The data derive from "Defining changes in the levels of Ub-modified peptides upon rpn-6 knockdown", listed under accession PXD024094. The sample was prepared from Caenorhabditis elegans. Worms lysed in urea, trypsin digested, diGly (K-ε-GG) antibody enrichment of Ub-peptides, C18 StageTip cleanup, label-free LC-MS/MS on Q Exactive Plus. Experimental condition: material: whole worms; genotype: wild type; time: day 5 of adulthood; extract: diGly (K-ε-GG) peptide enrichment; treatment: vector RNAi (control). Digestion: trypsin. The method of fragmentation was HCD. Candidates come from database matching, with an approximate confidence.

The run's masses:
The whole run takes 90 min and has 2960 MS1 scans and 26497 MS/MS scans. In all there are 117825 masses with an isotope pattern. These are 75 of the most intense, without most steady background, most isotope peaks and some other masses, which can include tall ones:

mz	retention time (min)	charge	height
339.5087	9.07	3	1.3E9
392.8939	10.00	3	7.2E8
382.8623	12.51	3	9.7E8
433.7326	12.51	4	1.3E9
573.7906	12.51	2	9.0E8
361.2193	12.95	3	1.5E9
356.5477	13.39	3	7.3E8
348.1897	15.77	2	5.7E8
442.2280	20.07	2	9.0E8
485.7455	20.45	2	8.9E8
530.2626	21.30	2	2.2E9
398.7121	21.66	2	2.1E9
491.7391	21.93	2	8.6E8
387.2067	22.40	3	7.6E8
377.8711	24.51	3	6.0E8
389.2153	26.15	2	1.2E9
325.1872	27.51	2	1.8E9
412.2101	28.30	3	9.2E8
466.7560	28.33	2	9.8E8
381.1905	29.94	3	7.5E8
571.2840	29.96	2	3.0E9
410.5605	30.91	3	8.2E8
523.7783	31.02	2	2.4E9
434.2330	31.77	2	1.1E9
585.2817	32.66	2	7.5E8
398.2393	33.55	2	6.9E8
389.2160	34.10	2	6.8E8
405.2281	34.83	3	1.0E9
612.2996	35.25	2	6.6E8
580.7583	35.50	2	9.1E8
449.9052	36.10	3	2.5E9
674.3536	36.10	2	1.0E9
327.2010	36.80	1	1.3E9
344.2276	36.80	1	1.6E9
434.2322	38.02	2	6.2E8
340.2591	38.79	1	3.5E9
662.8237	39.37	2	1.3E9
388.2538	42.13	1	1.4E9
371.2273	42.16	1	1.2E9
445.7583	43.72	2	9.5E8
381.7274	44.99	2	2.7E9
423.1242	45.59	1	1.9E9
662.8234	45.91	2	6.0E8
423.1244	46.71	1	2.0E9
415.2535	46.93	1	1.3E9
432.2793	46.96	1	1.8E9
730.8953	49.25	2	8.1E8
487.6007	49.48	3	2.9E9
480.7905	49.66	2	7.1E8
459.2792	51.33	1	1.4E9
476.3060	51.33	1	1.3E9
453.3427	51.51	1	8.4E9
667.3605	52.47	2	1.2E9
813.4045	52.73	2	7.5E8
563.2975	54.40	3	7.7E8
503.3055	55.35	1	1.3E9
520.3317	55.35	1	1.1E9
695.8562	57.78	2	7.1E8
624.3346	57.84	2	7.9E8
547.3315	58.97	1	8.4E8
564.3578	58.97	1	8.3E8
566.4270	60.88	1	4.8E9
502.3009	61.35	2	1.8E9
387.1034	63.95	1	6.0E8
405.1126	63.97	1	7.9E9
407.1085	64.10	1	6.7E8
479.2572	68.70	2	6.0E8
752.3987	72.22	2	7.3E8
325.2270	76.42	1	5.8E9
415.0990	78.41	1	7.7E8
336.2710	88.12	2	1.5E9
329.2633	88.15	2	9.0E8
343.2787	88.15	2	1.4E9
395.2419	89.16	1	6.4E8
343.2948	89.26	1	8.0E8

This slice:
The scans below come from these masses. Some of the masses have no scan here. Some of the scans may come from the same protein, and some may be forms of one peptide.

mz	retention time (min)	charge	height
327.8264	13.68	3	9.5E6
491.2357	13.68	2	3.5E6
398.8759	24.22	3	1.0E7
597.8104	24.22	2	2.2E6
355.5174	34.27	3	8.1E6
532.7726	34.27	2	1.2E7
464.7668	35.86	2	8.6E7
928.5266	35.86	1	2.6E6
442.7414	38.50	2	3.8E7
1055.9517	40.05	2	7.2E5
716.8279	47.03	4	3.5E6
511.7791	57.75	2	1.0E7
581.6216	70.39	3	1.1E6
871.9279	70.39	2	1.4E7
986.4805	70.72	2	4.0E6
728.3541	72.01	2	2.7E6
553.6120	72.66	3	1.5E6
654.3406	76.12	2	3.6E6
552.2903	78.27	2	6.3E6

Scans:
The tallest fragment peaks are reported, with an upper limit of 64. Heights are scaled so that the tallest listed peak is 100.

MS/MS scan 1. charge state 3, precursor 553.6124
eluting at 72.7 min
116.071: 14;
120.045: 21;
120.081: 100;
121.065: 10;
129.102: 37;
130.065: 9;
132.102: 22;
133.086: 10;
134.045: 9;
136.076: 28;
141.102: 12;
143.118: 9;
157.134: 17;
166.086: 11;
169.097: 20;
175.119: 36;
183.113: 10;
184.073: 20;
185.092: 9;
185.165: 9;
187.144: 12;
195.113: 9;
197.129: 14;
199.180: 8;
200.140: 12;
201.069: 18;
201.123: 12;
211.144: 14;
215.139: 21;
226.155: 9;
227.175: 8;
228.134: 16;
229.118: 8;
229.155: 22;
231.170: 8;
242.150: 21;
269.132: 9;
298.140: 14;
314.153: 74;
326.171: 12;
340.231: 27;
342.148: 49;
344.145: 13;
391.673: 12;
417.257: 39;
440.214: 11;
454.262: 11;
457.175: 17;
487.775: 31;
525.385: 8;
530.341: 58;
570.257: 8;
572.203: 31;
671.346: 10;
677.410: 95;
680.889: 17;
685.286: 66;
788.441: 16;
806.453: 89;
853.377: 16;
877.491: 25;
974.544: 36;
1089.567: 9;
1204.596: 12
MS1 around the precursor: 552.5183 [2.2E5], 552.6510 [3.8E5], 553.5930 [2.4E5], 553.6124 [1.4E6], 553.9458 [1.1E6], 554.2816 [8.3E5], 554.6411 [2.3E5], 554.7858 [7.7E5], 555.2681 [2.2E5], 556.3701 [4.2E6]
Peak assignments: 175.119 y1 +R; 417.257 y2 +K[GG]; 530.341 y3 +L; 677.410 y4 +F; 806.453 y5 +E; 877.491 y6 +A; 974.544 y7 +P; 487.775 y7(2+); 1089.567 y8 +D; 1204.596 y9 +D; 342.148 b2 +IC[Nethylmaleimide]; 570.257 b4 +LD; 685.286 b5 +D; 853.377 b7 +PA; 788.441 y5-H2O; 314.153 a2; 141.102 int PA-CO; 169.097 int PA; 201.123 int LD-CO; 229.118 int LD; 298.140 int PAE; 344.145 int LDD; 457.175 int C[Nethylmaleimide]LD; 572.203 int C[Nethylmaleimide]LDD; 120.081 imm. F
Peptide call: IC[Nethylmaleimide]LDDPAEFLK[GG]R
Reliability: confident, 99%
Lower-ranked matches: none close
Source protein: Protein phosphatase inhibitor 2 (szy-2, Q9N537)

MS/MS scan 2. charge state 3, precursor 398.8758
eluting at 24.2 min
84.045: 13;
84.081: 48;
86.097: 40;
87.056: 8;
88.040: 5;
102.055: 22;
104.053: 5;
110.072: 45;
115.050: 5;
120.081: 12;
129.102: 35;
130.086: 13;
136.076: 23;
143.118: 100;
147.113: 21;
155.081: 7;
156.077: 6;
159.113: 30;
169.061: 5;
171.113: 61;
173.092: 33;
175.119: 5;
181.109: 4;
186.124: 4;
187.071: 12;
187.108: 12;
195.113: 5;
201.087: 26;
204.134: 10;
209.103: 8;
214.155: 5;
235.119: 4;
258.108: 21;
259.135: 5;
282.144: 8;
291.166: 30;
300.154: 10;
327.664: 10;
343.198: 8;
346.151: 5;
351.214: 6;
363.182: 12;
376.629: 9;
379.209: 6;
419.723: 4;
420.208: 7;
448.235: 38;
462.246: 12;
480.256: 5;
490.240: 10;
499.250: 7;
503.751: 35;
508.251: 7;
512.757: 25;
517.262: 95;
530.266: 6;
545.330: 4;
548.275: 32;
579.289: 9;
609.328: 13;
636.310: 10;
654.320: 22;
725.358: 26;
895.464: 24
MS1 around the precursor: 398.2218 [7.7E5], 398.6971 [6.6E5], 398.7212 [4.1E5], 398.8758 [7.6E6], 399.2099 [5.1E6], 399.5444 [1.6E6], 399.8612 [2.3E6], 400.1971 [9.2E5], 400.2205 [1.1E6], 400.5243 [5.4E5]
Peak assignments: 147.113 y1 +K; 204.134 y2 +G; 291.166 y3 +S; 420.208 y4 +E; 517.262 y5 +P; 259.135 y5(2+); 654.320 y6 +H; 327.664 y6(2+); 725.358 y7 +A; 363.182 y7(2+); 419.723 y8(2+) +L; 895.464 y9 +G; 448.235 y9(2+); 512.757 y10(2+) +E; 548.275 y11(2+) +A; 171.113 b2 +VA; 300.154 b3 +E; 129.102 y1-H2O; 130.086 y1-NH3; 186.124 y2-H2O; 187.108 y2-NH3; 499.250 y5-H2O; 636.310 y6-H2O; 503.751 y10-H2O(2+); 282.144 b3-H2O; 143.118 a2; 169.061 int EG-H2O; 173.092 int AE-CO; 181.109 int AH-CO; 187.071 int EG; 201.087 int AE; 209.103 int AH; 235.119 int HP; 258.108 int AEG; 379.209 int GLAH; 84.045 imm. E-H2O; 84.081 imm. K-NH3; 86.097 imm. L/I; 102.055 imm. E; 110.072 imm. H
Peptide call: VAEGLAHPESGK
Reliability: confident, 99%
Lower-ranked matches: none close
Source protein: Protein phosphatase inhibitor 2 (szy-2, Q9N537)

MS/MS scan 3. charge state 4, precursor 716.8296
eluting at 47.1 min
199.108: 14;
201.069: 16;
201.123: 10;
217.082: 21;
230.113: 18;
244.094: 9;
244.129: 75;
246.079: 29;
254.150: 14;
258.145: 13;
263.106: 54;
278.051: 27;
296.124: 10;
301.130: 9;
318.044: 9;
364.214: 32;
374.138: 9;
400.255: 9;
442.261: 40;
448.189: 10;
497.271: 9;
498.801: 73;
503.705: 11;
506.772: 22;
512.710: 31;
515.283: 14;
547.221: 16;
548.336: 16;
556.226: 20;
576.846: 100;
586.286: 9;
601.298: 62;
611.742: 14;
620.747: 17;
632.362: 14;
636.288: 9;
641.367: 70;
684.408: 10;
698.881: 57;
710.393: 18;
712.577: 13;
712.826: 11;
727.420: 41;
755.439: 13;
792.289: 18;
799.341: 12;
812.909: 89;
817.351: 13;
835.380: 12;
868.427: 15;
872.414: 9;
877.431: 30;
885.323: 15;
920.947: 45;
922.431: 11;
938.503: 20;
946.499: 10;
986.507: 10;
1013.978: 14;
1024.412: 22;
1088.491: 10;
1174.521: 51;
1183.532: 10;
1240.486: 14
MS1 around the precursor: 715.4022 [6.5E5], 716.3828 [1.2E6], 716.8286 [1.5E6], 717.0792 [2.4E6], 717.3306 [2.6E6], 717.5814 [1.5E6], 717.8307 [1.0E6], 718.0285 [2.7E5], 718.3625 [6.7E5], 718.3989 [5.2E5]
Peak assignments: 727.420 y6; 364.214 y6(2+); 442.261 y8(2+) +GV; 498.801 y9(2+) +L; 548.336 y10(2+) +V; 576.846 y11(2+) +G; 641.367 y12(2+) +E; 698.881 y13(2+) +D; 812.909 y14(2+) +C[Nethylmaleimide]; 877.431 y15(2+) +E; 920.947 y16(2+) +S; 1013.978 y18(2+) +GE; 1183.532 y21(2+) +HSD; 199.108 b2 +TP; 636.288 b5 +YHH; 448.189 b8(2+) +SDG; 1024.412 b9 +E; 512.710 b9(2+); 556.226 b10(2+) +S; 1240.486 b11 +E; 620.747 b11(2+); 792.289 b13(2+) +C[Nethylmaleimide]D; 885.323 b15(2+) +EG; 710.393 y6-NH3; 632.362 y12-H2O(2+); 868.427 y15-H2O(2+); 503.705 b9-H2O(2+); 547.221 b10-H2O(2+); 611.742 b11-H2O(2+); 712.577 precursor-NH3(4+); 217.082 int ES; 254.150 int GVP; 301.130 int YH; 712.826 precursor-NH3(4+) iso1
Peptide call: TPYHHSDGESEC[Nethylmaleimide]DEGVLGVPTTRPR
Reliability: confident, 99%
Lower-ranked matches: none close
Source protein: Protein phosphatase inhibitor 2 (szy-2, Q9N537)

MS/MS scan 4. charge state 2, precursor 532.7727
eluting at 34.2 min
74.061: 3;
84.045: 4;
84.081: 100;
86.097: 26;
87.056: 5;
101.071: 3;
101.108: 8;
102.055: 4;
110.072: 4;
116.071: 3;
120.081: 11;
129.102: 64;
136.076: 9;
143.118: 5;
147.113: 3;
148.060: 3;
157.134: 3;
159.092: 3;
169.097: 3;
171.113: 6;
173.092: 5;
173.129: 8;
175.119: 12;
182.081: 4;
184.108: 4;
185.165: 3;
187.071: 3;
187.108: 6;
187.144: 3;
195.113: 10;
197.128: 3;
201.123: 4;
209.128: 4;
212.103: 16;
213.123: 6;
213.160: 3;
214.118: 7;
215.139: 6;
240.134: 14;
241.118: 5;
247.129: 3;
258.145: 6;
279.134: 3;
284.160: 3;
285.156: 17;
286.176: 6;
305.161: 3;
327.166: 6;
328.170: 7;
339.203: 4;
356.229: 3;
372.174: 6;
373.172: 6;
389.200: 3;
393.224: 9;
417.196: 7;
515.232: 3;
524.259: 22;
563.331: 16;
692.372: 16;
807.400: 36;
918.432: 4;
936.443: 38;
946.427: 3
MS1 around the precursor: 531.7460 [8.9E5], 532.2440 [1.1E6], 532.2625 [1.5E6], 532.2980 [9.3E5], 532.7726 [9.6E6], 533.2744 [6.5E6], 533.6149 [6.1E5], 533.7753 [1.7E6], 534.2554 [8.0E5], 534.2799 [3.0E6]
Peak assignments: 175.119 y1 +R; 393.224 y3 +AF; 563.331 y5 +GI; 692.372 y6 +E; 807.400 y7 +D; 936.443 y8 +E; 258.145 b2 +KE; 373.172 b3 +D; 305.161 y2-NH3; 918.432 y8-H2O; 240.134 b2-H2O; 241.118 b2-NH3; 101.108 a1; 524.259 precursor-NH3(2+); 84.045 imm. E-H2O; 84.081 imm. K-NH3; 86.097 imm. L/I; 102.055 imm. E; 120.081 imm. F
Peptide call: KEDEGIAFR
Reliability: confident, 99%
Lower-ranked matches: none close
Source protein: Peroxiredoxin prdx-2 (prdx-2, A0A0K3AUJ9)

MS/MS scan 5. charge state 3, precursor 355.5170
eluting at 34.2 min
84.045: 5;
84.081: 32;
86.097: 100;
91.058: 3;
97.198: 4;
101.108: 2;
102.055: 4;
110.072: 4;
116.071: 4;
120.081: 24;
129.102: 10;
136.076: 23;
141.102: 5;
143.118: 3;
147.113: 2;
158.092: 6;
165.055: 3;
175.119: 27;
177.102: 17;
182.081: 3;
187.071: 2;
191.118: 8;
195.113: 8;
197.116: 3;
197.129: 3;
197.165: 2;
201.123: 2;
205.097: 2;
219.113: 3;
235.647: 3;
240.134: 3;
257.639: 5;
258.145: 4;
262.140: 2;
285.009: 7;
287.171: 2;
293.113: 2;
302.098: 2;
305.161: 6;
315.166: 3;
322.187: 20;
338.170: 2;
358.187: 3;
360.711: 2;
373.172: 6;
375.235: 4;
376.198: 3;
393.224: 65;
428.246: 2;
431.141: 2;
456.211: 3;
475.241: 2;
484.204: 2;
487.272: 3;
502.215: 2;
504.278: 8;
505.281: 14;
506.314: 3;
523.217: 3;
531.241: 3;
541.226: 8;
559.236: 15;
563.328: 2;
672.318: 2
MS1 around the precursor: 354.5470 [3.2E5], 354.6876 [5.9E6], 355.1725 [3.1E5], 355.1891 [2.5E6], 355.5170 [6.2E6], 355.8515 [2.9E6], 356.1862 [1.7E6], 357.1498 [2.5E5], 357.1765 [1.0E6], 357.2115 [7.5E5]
Same neutral mass as scan 4, at another charge and at about the same time. Recurring here: that scan's b2, b3, y1, y3 and y5.
Peak assignments: 175.119 y1 +R; 322.187 y2 +F; 393.224 y3 +A; 197.116 y3(2+); 563.328 y5 +GI; 258.145 b2 +KE; 373.172 b3 +D; 502.215 b4 +E; 559.236 b5 +G; 672.318 b6 +I; 158.092 y1-NH3; 305.161 y2-NH3; 376.198 y3-NH3; 240.134 b2-H2O; 484.204 b4-H2O; 541.226 b5-H2O; 101.108 a1; 531.241 a5; 187.071 int EG; 191.118 int AF-CO; 219.113 int AF; 302.098 int DEG; 431.141 int EDEG; 84.045 imm. E-H2O; 84.081 imm. K-NH3; 86.097 imm. L/I; 102.055 imm. E; 120.081 imm. F
Peptide call: KEDEGIAFR
Reliability: confident, 99%
Lower-ranked matches: none close
Source protein: Peroxiredoxin prdx-2 (prdx-2, A0A0K3AUJ9)

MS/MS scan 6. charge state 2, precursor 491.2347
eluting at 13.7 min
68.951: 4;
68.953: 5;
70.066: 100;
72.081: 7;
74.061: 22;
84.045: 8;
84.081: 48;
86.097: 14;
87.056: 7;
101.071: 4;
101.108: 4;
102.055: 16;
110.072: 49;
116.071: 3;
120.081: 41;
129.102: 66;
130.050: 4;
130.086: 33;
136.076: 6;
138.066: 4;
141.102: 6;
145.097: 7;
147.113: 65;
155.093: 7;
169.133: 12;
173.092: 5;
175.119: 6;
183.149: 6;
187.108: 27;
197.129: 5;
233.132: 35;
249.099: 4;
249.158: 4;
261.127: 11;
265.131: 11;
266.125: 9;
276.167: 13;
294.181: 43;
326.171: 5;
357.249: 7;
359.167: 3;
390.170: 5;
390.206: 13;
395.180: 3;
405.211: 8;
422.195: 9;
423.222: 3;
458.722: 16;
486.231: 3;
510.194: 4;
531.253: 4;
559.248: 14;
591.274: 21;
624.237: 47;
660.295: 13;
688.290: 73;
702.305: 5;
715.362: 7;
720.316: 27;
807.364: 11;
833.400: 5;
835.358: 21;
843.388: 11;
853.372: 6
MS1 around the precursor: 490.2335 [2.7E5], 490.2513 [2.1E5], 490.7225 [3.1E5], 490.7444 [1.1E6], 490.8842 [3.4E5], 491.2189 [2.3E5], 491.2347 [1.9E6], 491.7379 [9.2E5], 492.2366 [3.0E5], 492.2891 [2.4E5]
Peak assignments: 147.113 y1 +K; 294.181 y2 +F; 423.222 y3 +E; 390.206 y6(2+) +RAE; 359.167 b3 +SDR; 559.248 b5 +AE; 688.290 b6 +E; 835.358 b7 +F; 129.102 y1-H2O; 130.086 y1-NH3; 405.211 y3-H2O; 531.253 a5; 660.295 a6; 807.364 a7; 486.231 int RAEE; 84.045 imm. E-H2O; 84.081 imm. K-NH3; 101.108 imm. K; 102.055 imm. E; 120.081 imm. F
Peptide call: SDRAEEFK
Reliability: confident, 99%
Lower-ranked matches: none close
Source protein: Peroxiredoxin prdx-2 (prdx-2, A0A0K3AUJ9)

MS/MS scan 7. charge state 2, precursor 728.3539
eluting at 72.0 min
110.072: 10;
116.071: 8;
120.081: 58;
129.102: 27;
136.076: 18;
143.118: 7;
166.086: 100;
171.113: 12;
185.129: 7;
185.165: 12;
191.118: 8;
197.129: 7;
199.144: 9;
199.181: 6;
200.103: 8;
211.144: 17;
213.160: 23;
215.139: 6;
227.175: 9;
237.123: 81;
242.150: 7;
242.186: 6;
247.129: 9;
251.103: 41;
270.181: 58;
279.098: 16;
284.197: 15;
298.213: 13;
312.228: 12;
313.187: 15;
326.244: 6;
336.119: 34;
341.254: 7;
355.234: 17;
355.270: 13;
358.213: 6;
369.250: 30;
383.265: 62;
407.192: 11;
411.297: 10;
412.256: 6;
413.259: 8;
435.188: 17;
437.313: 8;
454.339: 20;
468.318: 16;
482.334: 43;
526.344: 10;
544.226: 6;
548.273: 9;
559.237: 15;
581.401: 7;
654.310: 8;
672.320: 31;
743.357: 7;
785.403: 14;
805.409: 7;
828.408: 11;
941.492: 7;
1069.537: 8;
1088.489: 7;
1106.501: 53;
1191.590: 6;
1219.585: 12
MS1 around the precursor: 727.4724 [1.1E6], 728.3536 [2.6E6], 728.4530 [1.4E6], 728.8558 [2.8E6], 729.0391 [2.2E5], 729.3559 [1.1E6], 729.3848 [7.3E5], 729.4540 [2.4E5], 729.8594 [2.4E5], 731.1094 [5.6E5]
Peak assignments: 166.086 y1 +F; 237.123 y2 +A; 279.098 b2 +DY; 336.119 b3 +G; 435.188 b4 +V; 548.273 b5 +L; 805.409 b7 +KE; 1106.501 b10 +DEG; 1219.585 b11 +I; 1088.489 b10-H2O; 251.103 a2; 407.192 a4; 1191.590 a11; 242.150 int GIA; 270.181 int GVL; 341.254 int VLK; 120.081 imm. F; 136.076 imm. Y
Peptide call: DYGVLKEDEGIAF
Reliability: confident, 99%
Lower-ranked matches: none close
Source protein: Peroxiredoxin prdx-2 (prdx-2, A0A0K3AUJ9)

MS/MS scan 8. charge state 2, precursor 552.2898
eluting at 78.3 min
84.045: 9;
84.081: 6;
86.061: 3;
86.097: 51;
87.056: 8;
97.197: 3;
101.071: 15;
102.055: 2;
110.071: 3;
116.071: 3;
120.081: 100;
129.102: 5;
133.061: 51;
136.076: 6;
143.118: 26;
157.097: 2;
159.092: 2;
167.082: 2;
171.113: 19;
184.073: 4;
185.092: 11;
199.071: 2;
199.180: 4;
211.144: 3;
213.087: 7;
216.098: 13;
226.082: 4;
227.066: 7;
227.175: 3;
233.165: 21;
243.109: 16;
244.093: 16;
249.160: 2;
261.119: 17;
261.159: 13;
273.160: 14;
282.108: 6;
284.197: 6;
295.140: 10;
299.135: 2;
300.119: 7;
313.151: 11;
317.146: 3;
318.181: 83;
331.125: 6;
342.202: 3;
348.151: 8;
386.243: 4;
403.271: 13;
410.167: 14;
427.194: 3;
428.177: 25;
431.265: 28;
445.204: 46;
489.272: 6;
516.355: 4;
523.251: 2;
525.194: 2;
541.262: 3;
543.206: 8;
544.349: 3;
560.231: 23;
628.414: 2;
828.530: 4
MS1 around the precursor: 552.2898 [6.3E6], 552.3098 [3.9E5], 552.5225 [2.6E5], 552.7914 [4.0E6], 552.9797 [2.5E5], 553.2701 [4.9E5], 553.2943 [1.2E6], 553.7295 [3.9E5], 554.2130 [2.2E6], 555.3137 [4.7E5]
Peak assignments: 133.061 y1 +N; 261.119 y2 +Q; 348.151 y3 +S; 445.204 y4 +P; 560.231 y5 +D; 171.113 b2 +GL; 318.181 b3 +F; 431.265 b4 +I; 544.349 b5 +I; 243.109 y2-H2O; 244.093 y2-NH3; 331.125 y3-NH3; 427.194 y4-H2O; 428.177 y4-NH3; 543.206 y5-NH3; 143.118 a2; 403.271 a4; 516.355 a5; 157.097 int PS-CO; 167.082 int PS-H2O; 185.092 int PS; 199.180 int II-CO; 213.087 int DP; 216.098 int SQ; 227.175 int II; 233.165 int LF-CO; 261.159 int LF; 282.108 int DPS-H2O; 295.140 int PSQ-H2O; 300.119 int DPS; 313.151 int PSQ; 342.202 int IID; 489.272 int FIID; 84.045 imm. Q-NH3; 86.097 imm. L/I; 87.056 imm. N; 101.071 imm. Q; 120.081 imm. F
Peptide call: GLFIIDPSQN
Reliability: confident, 99%
Lower-ranked matches: none close
Source protein: Peroxiredoxin prdx-2 (prdx-2, A0A0K3AUJ9)

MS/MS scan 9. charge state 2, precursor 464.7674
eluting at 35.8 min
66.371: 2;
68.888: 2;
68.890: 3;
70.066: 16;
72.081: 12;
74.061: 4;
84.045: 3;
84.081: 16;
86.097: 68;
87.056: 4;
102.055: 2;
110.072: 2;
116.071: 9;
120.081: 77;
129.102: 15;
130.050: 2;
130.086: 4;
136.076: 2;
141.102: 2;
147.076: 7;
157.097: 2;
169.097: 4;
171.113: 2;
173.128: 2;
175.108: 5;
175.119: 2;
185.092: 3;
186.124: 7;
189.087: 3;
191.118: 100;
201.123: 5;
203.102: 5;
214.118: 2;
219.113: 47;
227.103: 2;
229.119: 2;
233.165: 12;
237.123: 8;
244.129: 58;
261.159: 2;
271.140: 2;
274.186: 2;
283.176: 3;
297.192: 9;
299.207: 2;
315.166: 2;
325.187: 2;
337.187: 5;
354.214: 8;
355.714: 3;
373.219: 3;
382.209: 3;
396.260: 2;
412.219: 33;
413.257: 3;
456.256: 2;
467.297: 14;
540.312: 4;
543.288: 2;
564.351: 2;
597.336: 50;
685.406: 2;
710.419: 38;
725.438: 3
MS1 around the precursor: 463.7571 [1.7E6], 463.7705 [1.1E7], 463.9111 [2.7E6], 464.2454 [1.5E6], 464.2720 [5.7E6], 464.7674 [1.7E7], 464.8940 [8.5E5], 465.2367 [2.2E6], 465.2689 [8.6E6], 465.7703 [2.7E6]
Peak assignments: 147.076 y1 +Q; 244.129 y2 +P; 315.166 y3 +A; 412.219 y4 +P; 540.312 y5 +K; 597.336 y6 +G; 710.419 y7 +I; 355.714 y7(2+); 219.113 b2 +AF; 685.406 b7; 130.050 y1-NH3; 227.103 y2-NH3; 191.118 a2; 456.256 precursor-NH3(2+); 141.102 int PA-CO; 169.097 int PA; 171.113 int IG; 186.124 int GK; 233.165 int FI-CO; 261.159 int FI; 283.176 int GKP; 297.192 int KPA; 299.207 int IGK; 354.214 int GKPA; 396.260 int IGKP; 70.066 imm. P; 84.045 imm. Q-NH3; 84.081 imm. K-NH3; 86.097 imm. L/I; 120.081 imm. F
Peptide call: AFIGKPAPQ
Reliability: confident, 99%
Lower-ranked matches: none close
Source protein: Peroxiredoxin prdx-2 (prdx-2, A0A0K3AUJ9)

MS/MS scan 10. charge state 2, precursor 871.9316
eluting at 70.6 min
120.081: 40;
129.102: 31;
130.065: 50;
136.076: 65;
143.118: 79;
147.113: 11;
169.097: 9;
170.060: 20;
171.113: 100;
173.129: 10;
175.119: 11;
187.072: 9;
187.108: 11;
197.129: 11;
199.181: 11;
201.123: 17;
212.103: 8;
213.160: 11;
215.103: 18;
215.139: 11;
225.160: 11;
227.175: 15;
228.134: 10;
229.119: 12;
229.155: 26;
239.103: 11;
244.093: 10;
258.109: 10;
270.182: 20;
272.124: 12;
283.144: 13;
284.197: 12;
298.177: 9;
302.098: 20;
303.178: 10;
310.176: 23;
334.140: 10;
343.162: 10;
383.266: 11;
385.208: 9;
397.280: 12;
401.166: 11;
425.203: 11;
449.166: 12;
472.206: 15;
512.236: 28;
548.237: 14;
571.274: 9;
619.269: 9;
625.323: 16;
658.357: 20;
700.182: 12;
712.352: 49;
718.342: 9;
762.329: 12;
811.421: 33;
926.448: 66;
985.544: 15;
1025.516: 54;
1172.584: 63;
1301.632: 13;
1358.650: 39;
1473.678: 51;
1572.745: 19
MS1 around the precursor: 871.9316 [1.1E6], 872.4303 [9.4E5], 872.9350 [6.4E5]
Peak assignments: 147.113 y1 +K; 310.176 y2 +Y; 425.203 y3 +D; 512.236 y4 +S; 625.323 y5 +L; 712.352 y6 +S; 811.421 y7 +V; 926.448 y8 +D; 1025.516 y9 +V; 1172.584 y10 +F; 1301.632 y11 +E; 1358.650 y12 +G; 1473.678 y13 +D; 1572.745 y14 +V; 171.113 b2 +AV; 270.182 b3 +V; 385.208 b4 +D; 571.274 b6 +GE; 718.342 b7 +F; 129.102 y1-H2O; 143.118 a2; 169.097 int VS-H2O; 173.129 int SL-CO; 187.072 int GE; 187.108 int VS; 201.123 int SL; 215.103 int VD; 272.124 int VDG; 302.098 int DGE; 334.140 int GEF; 401.166 int VDGE; 449.166 int DGEF; 120.081 imm. F; 136.076 imm. Y
Peptide call: AVVDGEFVDVSLSDYK
Reliability: confident, 99%
Lower-ranked matches: none close
Source protein: Peroxiredoxin prdx-2 (prdx-2, A0A0K3AUJ9)

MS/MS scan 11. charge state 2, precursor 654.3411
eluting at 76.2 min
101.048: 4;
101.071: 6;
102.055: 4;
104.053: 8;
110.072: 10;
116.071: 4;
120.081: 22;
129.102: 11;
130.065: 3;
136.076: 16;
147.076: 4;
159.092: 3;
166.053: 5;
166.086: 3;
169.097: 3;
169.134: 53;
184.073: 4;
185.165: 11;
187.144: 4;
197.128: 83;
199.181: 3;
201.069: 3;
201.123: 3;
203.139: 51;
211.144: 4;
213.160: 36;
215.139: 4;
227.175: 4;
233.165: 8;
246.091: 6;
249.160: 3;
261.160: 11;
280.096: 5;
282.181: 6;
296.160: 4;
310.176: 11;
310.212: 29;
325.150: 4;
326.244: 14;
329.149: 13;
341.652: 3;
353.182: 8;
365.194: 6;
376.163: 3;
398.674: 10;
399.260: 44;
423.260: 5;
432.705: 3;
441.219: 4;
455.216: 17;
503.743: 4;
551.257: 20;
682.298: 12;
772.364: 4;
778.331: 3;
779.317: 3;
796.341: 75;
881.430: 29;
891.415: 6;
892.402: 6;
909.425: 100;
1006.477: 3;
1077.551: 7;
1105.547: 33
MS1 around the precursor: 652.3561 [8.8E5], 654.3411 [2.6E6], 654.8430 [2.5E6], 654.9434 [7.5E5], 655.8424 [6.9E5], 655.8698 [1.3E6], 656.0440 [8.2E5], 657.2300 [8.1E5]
Peak assignments: 203.139 y2 +LA; 399.260 y4 +PV; 365.194 b4; 551.257 b6 +GE; 682.298 b7 +M; 341.652 b7(2+); 796.341 b8 +N; 398.674 b8(2+); 909.425 b9 +I; 455.216 b9(2+); 1006.477 b10 +P; 503.743 b10(2+); 1105.547 b11 +V; 778.331 b8-H2O; 779.317 b8-NH3; 891.415 b9-H2O; 892.402 b9-NH3; 881.430 a9; 1077.551 a11; 169.134 int PV-CO; 185.165 int VL-CO; 197.128 int PV; 211.144 int IP; 213.160 int VL; 246.091 int MN; 310.212 int IPV; 102.055 imm. E; 104.053 imm. M; 110.072 imm. H
Peptide call: HGGLGEMNIPVLA
Reliability: confident, 99%
Lower-ranked matches: none close
Source protein: Peroxiredoxin prdx-2 (prdx-2, A0A0K3AUJ9)

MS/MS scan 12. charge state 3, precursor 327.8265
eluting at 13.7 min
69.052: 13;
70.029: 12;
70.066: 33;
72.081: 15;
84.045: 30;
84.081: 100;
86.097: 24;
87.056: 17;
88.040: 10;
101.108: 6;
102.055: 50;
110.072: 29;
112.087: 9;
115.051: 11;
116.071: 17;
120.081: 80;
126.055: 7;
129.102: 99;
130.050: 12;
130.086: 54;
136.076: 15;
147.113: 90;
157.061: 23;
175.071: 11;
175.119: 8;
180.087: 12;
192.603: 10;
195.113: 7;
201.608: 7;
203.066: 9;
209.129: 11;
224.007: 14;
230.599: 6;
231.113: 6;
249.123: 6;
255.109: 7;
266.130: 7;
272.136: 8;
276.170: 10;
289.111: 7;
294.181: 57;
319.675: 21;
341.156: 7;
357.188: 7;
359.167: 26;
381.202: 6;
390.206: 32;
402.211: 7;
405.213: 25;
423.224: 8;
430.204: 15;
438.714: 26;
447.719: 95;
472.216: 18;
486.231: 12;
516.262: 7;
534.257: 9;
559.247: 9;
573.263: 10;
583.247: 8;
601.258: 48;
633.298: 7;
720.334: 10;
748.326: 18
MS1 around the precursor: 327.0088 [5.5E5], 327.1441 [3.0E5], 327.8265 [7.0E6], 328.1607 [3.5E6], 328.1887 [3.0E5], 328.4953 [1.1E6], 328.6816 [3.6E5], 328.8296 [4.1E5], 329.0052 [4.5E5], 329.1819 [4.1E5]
The same neutral mass as scan 6, at another charge and at about the same time. Shared peaks include scan 6's b3, b5, y1, y2, y3 and y6(2+).
Peak assignments: 147.113 y1 +K; 294.181 y2 +F; 423.224 y3 +E; 390.206 y6(2+) +RAE; 447.719 y7(2+) +D; 203.066 b2 +SD; 359.167 b3 +R; 180.087 b3(2+); 430.204 b4 +A; 559.247 b5 +E; 129.102 y1-H2O; 130.086 y1-NH3; 276.170 y2-H2O; 405.213 y3-H2O; 534.257 y4-H2O; 381.202 y6-H2O(2+); 438.714 y7-H2O(2+); 341.156 b3-H2O; 175.071 a2; 402.211 a4; 272.136 int DR; 357.188 int RAE; 472.216 int DRAE; 486.231 int RAEE; 84.045 imm. E-H2O; 84.081 imm. K-NH3; 88.040 imm. D; 101.108 imm. K; 102.055 imm. E; 112.087 imm. R-NH3; 120.081 imm. F
Peptide call: SDRAEEFK
Reliability: confident, 99%
Lower-ranked matches: none close
Source protein: Peroxiredoxin prdx-2 (prdx-2, A0A0K3AUJ9)

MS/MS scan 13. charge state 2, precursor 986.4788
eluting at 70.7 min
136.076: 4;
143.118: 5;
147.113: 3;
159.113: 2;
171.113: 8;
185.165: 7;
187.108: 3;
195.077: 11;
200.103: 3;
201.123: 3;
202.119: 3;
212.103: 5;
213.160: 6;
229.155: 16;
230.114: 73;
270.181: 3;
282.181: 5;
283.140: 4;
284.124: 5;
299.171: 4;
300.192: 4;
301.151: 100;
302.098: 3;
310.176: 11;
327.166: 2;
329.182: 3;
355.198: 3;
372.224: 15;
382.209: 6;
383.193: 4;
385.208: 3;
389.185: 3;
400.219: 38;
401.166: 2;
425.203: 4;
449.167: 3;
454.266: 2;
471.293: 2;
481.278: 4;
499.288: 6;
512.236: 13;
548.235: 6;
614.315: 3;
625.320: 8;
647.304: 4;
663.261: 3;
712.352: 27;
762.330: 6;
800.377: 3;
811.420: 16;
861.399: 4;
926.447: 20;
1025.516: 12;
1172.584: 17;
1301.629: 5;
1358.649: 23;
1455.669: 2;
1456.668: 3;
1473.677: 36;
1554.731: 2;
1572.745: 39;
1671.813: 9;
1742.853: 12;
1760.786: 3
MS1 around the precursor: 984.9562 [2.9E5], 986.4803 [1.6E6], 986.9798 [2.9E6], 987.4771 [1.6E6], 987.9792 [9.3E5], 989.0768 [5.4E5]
Relative to scan 10, this peptide measures about 229.09 Da heavier. Recurring here: scan 10's y7, y8, y9, y10, y11, y12, y13 and y14. Moved by the same mass: that scan's b3 to 499.288 (b5 here), b4 to 614.315 (b6 here), b6 to 800.377 (b8 here).
Peak assignments: 147.113 y1 +K; 310.176 y2 +Y; 425.203 y3 +D; 512.236 y4 +S; 625.320 y5 +L; 712.352 y6 +S; 811.420 y7 +V; 926.447 y8 +D; 1025.516 y9 +V; 1172.584 y10 +F; 1301.629 y11 +E; 1358.649 y12 +G; 1473.677 y13 +D; 1572.745 y14 +V; 1671.813 y15 +V; 1742.853 y16 +A; 230.114 b2 +TQ; 301.151 b3 +A; 400.219 b4 +V; 499.288 b5 +V; 614.315 b6 +D; 800.377 b8 +GE; 1455.669 y13-H2O; 1554.731 y14-H2O; 212.103 b2-H2O; 283.140 b3-H2O; 284.124 b3-NH3; 382.209 b4-H2O; 383.193 b4-NH3; 481.278 b5-H2O; 202.119 a2; 372.224 a4; 471.293 a5; 143.118 int AV-CO; 159.113 int VS-CO; 171.113 int AV; 187.108 int VS; 200.103 int QA; 201.123 int SL; 270.181 int AVV; 282.181 int VSL-H2O; 299.171 int QAV; 300.192 int VSL; 302.098 int DGE; 385.208 int AVVD; 401.166 int VDGE; 449.167 int DGEF; 136.076 imm. Y; 1456.668 y13-H2O iso1
Peptide call: TQAVVDGEFVDVSLSDYK
Reliability: confident, 99%
Lower-ranked matches: none close
Source protein: Peroxiredoxin prdx-2 (prdx-2, A0A0K3AUJ9)

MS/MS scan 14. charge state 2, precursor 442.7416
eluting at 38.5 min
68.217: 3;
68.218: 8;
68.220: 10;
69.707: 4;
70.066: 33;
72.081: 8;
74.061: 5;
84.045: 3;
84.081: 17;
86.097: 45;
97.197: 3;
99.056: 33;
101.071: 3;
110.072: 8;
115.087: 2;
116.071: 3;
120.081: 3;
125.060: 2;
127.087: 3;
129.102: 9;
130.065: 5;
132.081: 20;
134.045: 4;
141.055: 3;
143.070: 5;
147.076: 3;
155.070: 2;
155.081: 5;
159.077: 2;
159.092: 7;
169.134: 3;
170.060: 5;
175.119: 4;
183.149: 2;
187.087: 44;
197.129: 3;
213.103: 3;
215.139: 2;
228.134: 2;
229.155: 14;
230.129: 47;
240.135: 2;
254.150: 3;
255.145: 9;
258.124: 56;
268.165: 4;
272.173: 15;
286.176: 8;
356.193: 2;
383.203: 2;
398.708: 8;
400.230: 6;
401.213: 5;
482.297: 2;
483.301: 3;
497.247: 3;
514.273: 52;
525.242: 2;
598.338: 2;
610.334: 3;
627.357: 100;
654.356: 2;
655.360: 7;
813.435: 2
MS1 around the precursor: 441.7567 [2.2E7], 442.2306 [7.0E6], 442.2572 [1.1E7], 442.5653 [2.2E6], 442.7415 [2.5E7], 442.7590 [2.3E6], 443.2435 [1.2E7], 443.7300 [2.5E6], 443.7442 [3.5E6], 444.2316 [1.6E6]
Peak assignments: 175.119 y1 +R; 272.173 y2 +P; 400.230 y3 +Q; 514.273 y4 +N; 627.357 y5 +I; 813.435 y6 +W; 258.124 b2 +AW; 255.145 y2-NH3; 383.203 y3-NH3; 497.247 y4-NH3; 610.334 y5-NH3; 398.708 y6-NH3(2+); 230.129 a2; 228.134 int IN; 356.193 int INQ; 70.066 imm. P; 84.045 imm. Q-NH3; 86.097 imm. L/I; 101.071 imm. Q; 159.092 imm. W
Peptide call: AWINQPR
Reliability: confident, 99%
Lower-ranked matches: none close
Source protein: Peroxiredoxin prdx-2 (prdx-2, A0A0K3AUJ9)

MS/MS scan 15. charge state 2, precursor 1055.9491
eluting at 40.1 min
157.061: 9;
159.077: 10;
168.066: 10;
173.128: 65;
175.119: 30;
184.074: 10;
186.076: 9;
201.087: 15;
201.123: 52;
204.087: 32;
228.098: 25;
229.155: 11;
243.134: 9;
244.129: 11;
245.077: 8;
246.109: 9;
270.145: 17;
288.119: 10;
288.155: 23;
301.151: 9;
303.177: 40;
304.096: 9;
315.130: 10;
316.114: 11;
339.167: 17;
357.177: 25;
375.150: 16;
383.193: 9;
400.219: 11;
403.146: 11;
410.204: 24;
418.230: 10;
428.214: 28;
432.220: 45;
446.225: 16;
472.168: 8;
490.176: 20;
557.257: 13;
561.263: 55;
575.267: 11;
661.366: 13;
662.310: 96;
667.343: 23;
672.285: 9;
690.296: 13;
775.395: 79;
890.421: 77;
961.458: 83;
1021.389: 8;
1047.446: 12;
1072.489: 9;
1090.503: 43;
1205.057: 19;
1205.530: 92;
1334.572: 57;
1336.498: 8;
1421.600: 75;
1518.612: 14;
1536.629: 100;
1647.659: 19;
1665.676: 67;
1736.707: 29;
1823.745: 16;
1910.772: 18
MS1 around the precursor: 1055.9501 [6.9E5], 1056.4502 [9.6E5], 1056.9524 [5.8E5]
Peak assignments: 175.119 y1 +R; 303.177 y2 +Q; 432.220 y3 +E; 561.263 y4 +E; 662.310 y5 +T; 775.395 y6 +L; 890.421 y7 +D; 961.458 y8 +A; 1090.503 y9 +E; 1205.530 y10 +D; 1334.572 y11 +E; 1421.600 y12 +S; 1536.629 y13 +D; 1665.676 y14 +E; 1736.707 y15 +A; 1823.745 y16 +S; 1910.772 y17 +S; 201.123 b2 +SL; 288.155 b3 +S; 446.225 b5 +SA; 575.267 b6 +E; 690.296 b7 +D; 1021.389 b10 +SED; 1336.498 b13 +EAD; 1072.489 y9-H2O; 1518.612 y13-H2O; 1647.659 y14-H2O; 270.145 b3-H2O; 357.177 b4-H2O; 428.214 b5-H2O; 557.257 b6-H2O; 672.285 b7-H2O; 173.128 a2; 418.230 a5; 159.077 int SA; 201.087 int AE; 228.098 int SSA-H2O; 245.077 int ED; 246.109 int SSA; 288.119 int SAE; 316.114 int AED; 375.150 int SSAE; 403.146 int SAED
Peptide call: SLSSAEDSEDEADLTEEQR
Reliability: confident, 99%
Lower-ranked matches: none close
Source protein: Protein phosphatase inhibitor 2 (szy-2, Q9N537)

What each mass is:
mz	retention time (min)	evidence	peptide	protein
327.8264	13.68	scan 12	SDRAEEFK	prdx-2
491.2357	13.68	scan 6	SDRAEEFK	prdx-2
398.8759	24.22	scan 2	VAEGLAHPESGK	szy-2
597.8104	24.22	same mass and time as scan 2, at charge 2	VAEGLAHPESGK	szy-2
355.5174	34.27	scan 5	KEDEGIAFR	prdx-2
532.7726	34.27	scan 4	KEDEGIAFR	prdx-2
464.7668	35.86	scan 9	AFIGKPAPQ	prdx-2
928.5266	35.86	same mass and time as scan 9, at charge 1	AFIGKPAPQ	prdx-2
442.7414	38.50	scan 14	AWINQPR	prdx-2
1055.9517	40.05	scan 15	SLSSAEDSEDEADLTEEQR	szy-2
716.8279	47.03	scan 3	TPYHHSDGESEC[Nethylmaleimide]DEGVLGVPTTRPR	szy-2
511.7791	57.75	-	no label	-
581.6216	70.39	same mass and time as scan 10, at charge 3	AVVDGEFVDVSLSDYK	prdx-2
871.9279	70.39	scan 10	AVVDGEFVDVSLSDYK	prdx-2
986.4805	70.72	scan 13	TQAVVDGEFVDVSLSDYK	prdx-2
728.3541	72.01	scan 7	DYGVLKEDEGIAF	prdx-2
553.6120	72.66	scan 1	IC[Nethylmaleimide]LDDPAEFLK[GG]R	szy-2
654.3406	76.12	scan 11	HGGLGEMNIPVLA	prdx-2
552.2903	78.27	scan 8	GLFIIDPSQN	prdx-2

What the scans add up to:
- Scans 1, 2, 3 and 15: 4 peptides of Protein phosphatase inhibitor 2 (szy-2, Q9N537). These scans cover residues 19-30, 80-104 and 117-147 of its 193 residues.
- Scans 4, 5, 6, 7, 8, 9, 10, 11, 12, 13 and 14: 9 peptides of Peroxiredoxin prdx-2 (prdx-2, A0A0K3AUJ9). These scans cover residues 10-18, 21-38, 63-70, 89-95, 97-109 and 118-141 of its 201 residues.